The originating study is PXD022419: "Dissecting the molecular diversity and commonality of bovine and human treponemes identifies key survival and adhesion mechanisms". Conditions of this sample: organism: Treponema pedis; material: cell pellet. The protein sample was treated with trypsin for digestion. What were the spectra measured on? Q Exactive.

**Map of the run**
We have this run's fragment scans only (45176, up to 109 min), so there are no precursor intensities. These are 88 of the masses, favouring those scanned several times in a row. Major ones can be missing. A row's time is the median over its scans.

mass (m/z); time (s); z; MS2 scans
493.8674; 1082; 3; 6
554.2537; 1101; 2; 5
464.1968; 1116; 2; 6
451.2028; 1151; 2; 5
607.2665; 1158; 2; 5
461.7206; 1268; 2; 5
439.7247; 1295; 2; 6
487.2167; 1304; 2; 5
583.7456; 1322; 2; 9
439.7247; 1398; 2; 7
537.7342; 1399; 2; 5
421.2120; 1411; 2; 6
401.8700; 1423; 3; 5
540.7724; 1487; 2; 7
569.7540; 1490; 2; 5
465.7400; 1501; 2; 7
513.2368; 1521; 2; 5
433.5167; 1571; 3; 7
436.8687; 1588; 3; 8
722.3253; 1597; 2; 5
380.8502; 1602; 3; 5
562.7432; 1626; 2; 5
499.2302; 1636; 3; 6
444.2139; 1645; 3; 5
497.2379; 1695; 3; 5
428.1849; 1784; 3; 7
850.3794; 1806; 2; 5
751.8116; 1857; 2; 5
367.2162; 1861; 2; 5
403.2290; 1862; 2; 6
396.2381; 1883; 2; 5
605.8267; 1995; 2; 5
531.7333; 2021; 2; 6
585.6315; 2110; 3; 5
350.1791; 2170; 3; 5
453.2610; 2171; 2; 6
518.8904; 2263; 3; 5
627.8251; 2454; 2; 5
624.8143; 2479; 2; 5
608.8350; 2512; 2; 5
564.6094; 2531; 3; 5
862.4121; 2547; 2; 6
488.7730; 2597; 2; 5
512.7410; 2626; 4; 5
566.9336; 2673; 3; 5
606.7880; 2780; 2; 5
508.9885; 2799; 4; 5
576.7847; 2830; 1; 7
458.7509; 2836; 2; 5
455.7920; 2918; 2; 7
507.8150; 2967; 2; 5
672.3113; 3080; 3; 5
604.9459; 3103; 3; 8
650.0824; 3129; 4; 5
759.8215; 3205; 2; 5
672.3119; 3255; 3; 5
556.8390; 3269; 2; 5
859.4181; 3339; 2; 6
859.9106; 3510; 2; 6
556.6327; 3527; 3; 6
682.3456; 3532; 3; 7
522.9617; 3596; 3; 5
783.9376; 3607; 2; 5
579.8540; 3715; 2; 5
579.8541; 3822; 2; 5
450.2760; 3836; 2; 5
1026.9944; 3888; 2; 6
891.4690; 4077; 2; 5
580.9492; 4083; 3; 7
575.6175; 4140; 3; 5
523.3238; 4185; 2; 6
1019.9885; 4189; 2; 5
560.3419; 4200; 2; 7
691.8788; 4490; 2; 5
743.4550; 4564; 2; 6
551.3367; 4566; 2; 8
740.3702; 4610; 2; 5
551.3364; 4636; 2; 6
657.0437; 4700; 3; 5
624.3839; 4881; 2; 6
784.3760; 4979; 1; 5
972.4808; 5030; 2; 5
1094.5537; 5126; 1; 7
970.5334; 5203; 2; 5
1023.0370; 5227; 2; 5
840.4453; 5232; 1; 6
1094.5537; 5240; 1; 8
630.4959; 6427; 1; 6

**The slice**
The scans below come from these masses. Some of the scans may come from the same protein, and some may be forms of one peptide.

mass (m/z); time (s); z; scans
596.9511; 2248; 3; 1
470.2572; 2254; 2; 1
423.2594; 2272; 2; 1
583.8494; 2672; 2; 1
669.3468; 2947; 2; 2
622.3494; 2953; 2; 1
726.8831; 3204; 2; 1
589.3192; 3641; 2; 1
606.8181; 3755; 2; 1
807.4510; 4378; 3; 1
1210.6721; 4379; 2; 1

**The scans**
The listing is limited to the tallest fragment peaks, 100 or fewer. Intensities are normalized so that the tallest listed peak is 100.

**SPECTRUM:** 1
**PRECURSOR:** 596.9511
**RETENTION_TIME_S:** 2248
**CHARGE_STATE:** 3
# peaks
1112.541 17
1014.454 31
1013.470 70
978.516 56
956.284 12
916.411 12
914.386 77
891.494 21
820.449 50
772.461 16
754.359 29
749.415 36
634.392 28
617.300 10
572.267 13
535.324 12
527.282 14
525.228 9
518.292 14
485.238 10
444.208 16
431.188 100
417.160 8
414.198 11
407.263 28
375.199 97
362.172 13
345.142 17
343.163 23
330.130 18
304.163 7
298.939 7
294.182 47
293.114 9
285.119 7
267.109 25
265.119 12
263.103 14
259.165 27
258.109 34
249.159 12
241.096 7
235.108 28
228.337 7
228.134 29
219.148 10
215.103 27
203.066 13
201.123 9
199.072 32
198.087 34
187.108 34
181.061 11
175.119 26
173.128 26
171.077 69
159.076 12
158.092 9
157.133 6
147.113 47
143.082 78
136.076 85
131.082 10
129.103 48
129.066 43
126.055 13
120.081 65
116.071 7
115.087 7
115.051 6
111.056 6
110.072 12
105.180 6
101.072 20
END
Match: ISDVDFVVC(cam)HQANER (0.98)
Peak annotations:
101.072 → imm(Q)
110.072 → imm(H)
120.081 → imm(F)
158.092 → y(1)-NH3
173.128 → a(2)
175.119 → y(1)
201.123 → b(2)
304.163 → y(2)
617.300 → y(5)
754.359 → y(6)
914.386 → y(7)
1013.470 → y(8)
1112.541 → y(9)
Further peaks fit a co-eluting peptide: NTSAADVQIFK (2+), giving y(1) 147.113, y(2) 294.182, y(3) 407.263, y(4) 535.324, y(5) 634.392, y(6) 749.415, y(8) 891.494

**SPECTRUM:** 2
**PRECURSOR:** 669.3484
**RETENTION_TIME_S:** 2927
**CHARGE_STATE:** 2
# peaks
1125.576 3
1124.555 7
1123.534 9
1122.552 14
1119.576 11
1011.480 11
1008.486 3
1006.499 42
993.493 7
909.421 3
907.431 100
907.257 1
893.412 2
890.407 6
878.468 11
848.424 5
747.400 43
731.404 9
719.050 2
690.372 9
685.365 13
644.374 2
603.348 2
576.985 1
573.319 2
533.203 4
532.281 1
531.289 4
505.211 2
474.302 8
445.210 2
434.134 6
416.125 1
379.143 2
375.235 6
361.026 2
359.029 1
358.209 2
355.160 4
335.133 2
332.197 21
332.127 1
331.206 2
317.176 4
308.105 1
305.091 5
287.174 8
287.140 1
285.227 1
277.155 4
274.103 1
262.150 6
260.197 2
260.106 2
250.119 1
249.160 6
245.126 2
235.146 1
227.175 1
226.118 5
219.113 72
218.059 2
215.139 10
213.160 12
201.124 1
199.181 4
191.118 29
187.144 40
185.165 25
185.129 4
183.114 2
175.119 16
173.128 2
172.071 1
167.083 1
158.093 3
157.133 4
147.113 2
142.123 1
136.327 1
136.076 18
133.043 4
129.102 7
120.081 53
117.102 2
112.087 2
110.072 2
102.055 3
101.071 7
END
Match: FALVC(cam)GSEVLSR (0.99)
Peak annotations:
102.055 → imm(E)
112.087 → imm(R-NH3)
120.081 → imm(F)
133.043 → imm(C(cam))
157.133 → internal AL-CO
158.093 → y(1)-NH3
173.128 → internal LS-CO
175.119 → y(1)
183.114 → internal LS-H2O
185.129 → internal AL
185.165 → internal LV-CO
191.118 → a(2)
201.124 → internal LS
213.160 → internal LV
218.059 → internal C(cam)G
219.113 → b(2)
245.126 → y(2)-NH3
260.106 → internal VC(cam)
262.150 → y(2)
274.103 → internal GSE
305.091 → internal C(cam)GS
332.197 → b(3)
358.209 → y(3)-NH3
375.235 → y(3)
434.134 → internal C(cam)GSE
445.210 → y(8)-H2O(2+)
474.302 → y(4)
603.348 → y(5)
690.372 → y(6)
747.400 → y(7)
890.407 → y(8)-NH3
907.431 → y(8)
1006.499 → y(9)
1119.576 → y(10)
Further peaks fit a co-eluting peptide: TLEDFSIQVER (2+), giving b(2) 215.139, y(4) 531.289, y(5) 644.374, y(6) 731.404, y(7) 878.468

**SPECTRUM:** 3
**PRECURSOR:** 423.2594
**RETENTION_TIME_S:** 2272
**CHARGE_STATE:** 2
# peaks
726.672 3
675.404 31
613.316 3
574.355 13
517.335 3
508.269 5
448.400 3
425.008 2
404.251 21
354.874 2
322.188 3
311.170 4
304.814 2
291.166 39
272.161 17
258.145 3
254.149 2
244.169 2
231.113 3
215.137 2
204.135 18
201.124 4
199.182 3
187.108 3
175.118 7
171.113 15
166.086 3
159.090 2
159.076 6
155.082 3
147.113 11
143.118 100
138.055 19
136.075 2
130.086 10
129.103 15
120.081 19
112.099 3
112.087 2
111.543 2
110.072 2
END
Match: GITGILSGK (0.99)
Peak annotations:
129.103 → y(1)-H2O
130.086 → y(1)-NH3
143.118 → a(2)
147.113 → y(1)
159.076 → internal TG
171.113 → b(2)
187.108 → y(2)-NH3
201.124 → internal LS
204.135 → y(2)
215.137 → internal IT
244.169 → a(3)
254.149 → b(3)-H2O
258.145 → internal LSG
272.161 → b(3)
291.166 → y(3)
311.170 → b(4)-H2O
404.251 → y(4)
517.335 → y(5)
574.355 → y(6)
675.404 → y(7)

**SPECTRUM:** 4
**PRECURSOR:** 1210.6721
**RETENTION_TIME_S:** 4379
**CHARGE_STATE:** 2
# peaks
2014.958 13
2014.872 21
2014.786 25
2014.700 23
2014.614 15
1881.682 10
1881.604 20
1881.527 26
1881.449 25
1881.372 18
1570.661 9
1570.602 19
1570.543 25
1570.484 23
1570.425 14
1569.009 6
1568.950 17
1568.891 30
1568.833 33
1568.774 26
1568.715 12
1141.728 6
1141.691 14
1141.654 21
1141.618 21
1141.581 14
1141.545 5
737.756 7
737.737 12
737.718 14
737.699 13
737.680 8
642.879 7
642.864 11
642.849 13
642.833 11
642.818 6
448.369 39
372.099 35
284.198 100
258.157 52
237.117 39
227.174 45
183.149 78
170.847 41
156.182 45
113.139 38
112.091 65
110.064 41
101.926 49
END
Match: LLGAPIGTEGIAWNISPLVNATGR (0.60)
Peak annotations:
227.174 → b(2)
284.198 → b(3)
1141.618 → y(11)
1568.833 → y(15)

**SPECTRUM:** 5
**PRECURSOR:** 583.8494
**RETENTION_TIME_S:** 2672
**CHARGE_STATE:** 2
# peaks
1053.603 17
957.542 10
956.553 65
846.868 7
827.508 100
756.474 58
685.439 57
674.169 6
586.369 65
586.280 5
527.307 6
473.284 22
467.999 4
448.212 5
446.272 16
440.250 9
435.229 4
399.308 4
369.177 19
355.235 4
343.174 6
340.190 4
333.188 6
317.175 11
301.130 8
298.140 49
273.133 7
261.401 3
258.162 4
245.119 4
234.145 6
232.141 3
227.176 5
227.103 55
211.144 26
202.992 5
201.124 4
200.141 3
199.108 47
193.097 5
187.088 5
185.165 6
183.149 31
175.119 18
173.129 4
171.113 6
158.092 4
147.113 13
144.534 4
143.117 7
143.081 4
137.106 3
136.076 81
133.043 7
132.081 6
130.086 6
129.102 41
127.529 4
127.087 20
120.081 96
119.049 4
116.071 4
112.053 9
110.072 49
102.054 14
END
Match: LPEAAVIINAR (0.99)
Peak annotations:
102.054 → imm(E)
143.081 → internal AA
143.117 → internal AV-CO
158.092 → y(1)-NH3
171.113 → internal AV
175.119 → y(1)
183.149 → a(2)
199.108 → internal PE-CO
211.144 → b(2)
227.103 → internal PE
227.176 → internal II
298.140 → internal PEA
340.190 → b(3)
343.174 → y(3)-NH3
355.235 → internal AAVI
369.177 → internal PEAA
473.284 → y(4)
527.307 → y(10)(2+)
586.369 → y(5)
685.439 → y(6)
756.474 → y(7)
827.508 → y(8)
956.553 → y(9)
1053.603 → y(10)

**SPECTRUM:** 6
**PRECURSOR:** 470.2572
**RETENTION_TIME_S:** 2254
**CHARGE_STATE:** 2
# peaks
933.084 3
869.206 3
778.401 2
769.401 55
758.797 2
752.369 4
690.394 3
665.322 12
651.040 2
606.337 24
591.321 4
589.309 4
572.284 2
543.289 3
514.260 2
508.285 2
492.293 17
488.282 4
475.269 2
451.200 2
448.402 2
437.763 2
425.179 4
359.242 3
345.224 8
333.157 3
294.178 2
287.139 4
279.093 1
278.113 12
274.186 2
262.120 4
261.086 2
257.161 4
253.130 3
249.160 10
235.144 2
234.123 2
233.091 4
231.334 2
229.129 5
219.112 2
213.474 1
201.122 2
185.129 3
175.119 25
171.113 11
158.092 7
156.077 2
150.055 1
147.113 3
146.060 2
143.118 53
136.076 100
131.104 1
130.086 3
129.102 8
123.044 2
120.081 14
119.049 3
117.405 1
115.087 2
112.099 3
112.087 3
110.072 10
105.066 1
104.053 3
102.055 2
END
Match: AVYNFAVR (0.99)
Peak annotations:
112.087 → imm(R-NH3)
120.081 → imm(F)
136.076 → imm(Y)
143.118 → a(2)
158.092 → y(1)-NH3
171.113 → b(2)
175.119 → y(1)
219.112 → internal FA
234.123 → internal NF-CO
257.161 → y(2)-NH3
262.120 → internal NF
274.186 → y(2)
278.113 → internal YN
333.157 → internal NFA
345.224 → y(3)
475.269 → y(4)-NH3
492.293 → y(4)
589.309 → y(5)-NH3
606.337 → y(5)
752.369 → y(6)-NH3
769.401 → y(6)

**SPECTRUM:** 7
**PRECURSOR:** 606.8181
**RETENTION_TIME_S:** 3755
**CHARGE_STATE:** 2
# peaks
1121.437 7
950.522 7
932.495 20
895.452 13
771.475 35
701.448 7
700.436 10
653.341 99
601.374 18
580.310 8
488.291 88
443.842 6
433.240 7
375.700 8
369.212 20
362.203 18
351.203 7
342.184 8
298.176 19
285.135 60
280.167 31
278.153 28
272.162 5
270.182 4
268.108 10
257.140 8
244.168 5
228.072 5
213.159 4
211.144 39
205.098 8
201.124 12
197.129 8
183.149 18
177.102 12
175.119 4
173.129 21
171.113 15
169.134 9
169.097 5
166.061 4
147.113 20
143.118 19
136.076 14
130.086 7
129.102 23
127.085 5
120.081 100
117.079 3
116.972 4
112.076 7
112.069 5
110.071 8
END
Match: FGLSDLFASQK (0.99)
Peak annotations:
120.081 → imm(F)
129.102 → y(1)-H2O
130.086 → y(1)-NH3
147.113 → y(1)
177.102 → a(2)
205.098 → b(2)
362.203 → y(3)
433.240 → y(4)
580.310 → y(5)
895.452 → y(8)

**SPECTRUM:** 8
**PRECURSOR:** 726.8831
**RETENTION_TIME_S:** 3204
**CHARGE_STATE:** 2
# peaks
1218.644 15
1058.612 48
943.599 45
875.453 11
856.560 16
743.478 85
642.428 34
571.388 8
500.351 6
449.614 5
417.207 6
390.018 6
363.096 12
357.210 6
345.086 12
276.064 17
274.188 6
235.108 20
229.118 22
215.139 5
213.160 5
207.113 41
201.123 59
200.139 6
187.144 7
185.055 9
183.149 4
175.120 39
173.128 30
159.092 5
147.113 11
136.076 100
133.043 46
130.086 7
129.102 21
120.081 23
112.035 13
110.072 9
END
Match: YAC(cam)DSLTAAILVR (0.99)
Peak annotations:
133.043 → imm(C(cam))
136.076 → imm(Y)
173.128 → internal SL-CO
175.120 → y(1)
187.144 → internal LT-CO
201.123 → internal SL
207.113 → a(2)
213.160 → internal LV
215.139 → internal LT
235.108 → b(2)
274.188 → y(2)
276.064 → internal C(cam)D
345.086 → internal C(cam)DS-H2O
357.210 → internal LTAA
363.096 → internal C(cam)DS
500.351 → y(4)
571.388 → y(5)
642.428 → y(6)
743.478 → y(7)
856.560 → y(8)
943.599 → y(9)
1058.612 → y(10)
1218.644 → y(11)

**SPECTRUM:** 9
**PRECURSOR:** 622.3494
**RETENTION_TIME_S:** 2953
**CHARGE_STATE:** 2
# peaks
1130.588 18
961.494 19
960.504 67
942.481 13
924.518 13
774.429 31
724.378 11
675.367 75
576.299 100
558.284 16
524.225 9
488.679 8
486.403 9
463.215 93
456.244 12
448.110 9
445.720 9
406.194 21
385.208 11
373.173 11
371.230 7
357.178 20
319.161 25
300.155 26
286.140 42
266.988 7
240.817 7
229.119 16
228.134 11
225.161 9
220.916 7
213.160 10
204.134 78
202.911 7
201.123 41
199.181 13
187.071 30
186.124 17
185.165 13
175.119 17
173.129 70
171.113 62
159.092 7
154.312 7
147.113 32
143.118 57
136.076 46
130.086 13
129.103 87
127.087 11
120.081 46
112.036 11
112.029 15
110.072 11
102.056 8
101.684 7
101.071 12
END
Match: IGIGEVVLGSDGK (0.99)
Peak annotations:
102.056 → imm(E)
129.103 → y(1)-H2O
130.086 → y(1)-NH3
143.118 → a(2)
147.113 → y(1)
171.113 → b(2)
185.165 → internal VL-CO
186.124 → y(2)-H2O
187.071 → internal GE
201.123 → internal EV-CO
204.134 → y(2)
213.160 → internal VL
228.134 → internal GIG
229.119 → internal EV
286.140 → internal GEV
300.155 → internal IGE
319.161 → y(3)
357.178 → internal GIGE
373.173 → internal LGSD
385.208 → internal GEVV
406.194 → y(4)
463.215 → y(5)
558.284 → y(6)-H2O
576.299 → y(6)
675.367 → y(7)
774.429 → y(8)
942.481 → y(10)-H2O
960.504 → y(10)

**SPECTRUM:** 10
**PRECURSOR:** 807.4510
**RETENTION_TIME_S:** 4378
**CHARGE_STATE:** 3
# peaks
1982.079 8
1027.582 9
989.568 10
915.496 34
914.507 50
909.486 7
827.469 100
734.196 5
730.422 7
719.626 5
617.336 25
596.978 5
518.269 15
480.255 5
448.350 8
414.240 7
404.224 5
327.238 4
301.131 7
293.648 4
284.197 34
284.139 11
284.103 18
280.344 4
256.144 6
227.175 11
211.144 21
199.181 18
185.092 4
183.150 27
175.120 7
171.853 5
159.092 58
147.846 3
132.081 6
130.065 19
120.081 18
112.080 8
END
Match: LLGAPIGTEGIAWNISPLVNATGR (0.90)
Peak annotations:
159.092 → imm(W)
175.120 → y(1)
183.150 → internal PI-CO
185.092 → internal SP
199.181 → a(2)
211.144 → internal PI
227.175 → b(2)
284.197 → b(3)
301.131 → internal WN
404.224 → y(4)
414.240 → y(8)(2+)
518.269 → y(5)
617.336 → y(6)
730.422 → y(7)
827.469 → y(8)
914.507 → y(9)
1027.582 → y(10)

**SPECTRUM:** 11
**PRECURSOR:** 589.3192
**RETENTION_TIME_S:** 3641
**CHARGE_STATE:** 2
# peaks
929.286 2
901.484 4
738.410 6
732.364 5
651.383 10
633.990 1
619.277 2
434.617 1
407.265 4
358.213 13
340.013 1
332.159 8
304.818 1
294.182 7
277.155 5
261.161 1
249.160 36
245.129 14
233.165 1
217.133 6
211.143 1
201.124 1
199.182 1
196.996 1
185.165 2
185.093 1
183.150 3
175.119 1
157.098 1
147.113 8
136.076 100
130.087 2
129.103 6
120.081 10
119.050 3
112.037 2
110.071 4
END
Match: YLYSPFLFK (0.99)
Peak annotations:
120.081 → imm(F)
129.103 → y(1)-H2O
130.087 → y(1)-NH3
136.076 → imm(Y)
147.113 → y(1)
157.098 → internal SP-CO
185.093 → internal SP
217.133 → internal PF-CO
233.165 → internal FL-CO
245.129 → internal PF
249.160 → a(2)
261.161 → internal FL
277.155 → b(2)
294.182 → y(2)
332.159 → internal SPF
358.213 → internal PFL
407.265 → y(3)
651.383 → y(5)
901.484 → y(7)

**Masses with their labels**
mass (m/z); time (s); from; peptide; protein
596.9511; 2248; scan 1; ISDVDFVVC(cam)HQANER; fabH
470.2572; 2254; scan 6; AVYNFAVR; fabH
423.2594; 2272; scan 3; GITGILSGK; recJ
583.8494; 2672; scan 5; LPEAAVIINAR; recJ
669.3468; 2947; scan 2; FALVC(cam)GSEVLSR; fabH
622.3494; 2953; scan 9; IGIGEVVLGSDGK; fabH
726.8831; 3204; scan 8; YAC(cam)DSLTAAILVR; recJ
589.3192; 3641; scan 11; YLYSPFLFK; recJ
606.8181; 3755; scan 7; FGLSDLFASQK; recJ
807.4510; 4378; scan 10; LLGAPIGTEGIAWNISPLVNATGR; recJ
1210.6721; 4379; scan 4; LLGAPIGTEGIAWNISPLVNATGR (uncertain); recJ, if the peptide is right

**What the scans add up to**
- Scans 1, 2, 6 and 9: 4 peptides of Beta-ketoacyl-[acyl-carrier-protein] synthase III (fabH, S6A4K2, Treponema pedis). These scans cover residues 137-148, 179-191, 210-217 and 234-248 of its 316 residues.
- Scans 3, 5, 7, 8, 10 and 11: 6 peptides of Single-stranded-DNA-specific exonuclease RecJ (recJ, S5ZNS4, Treponema pedis). These scans cover residues 20-32, 51-59, 170-180, 393-427 and 497-505 of its 707 residues. Scan 4 may belong here too.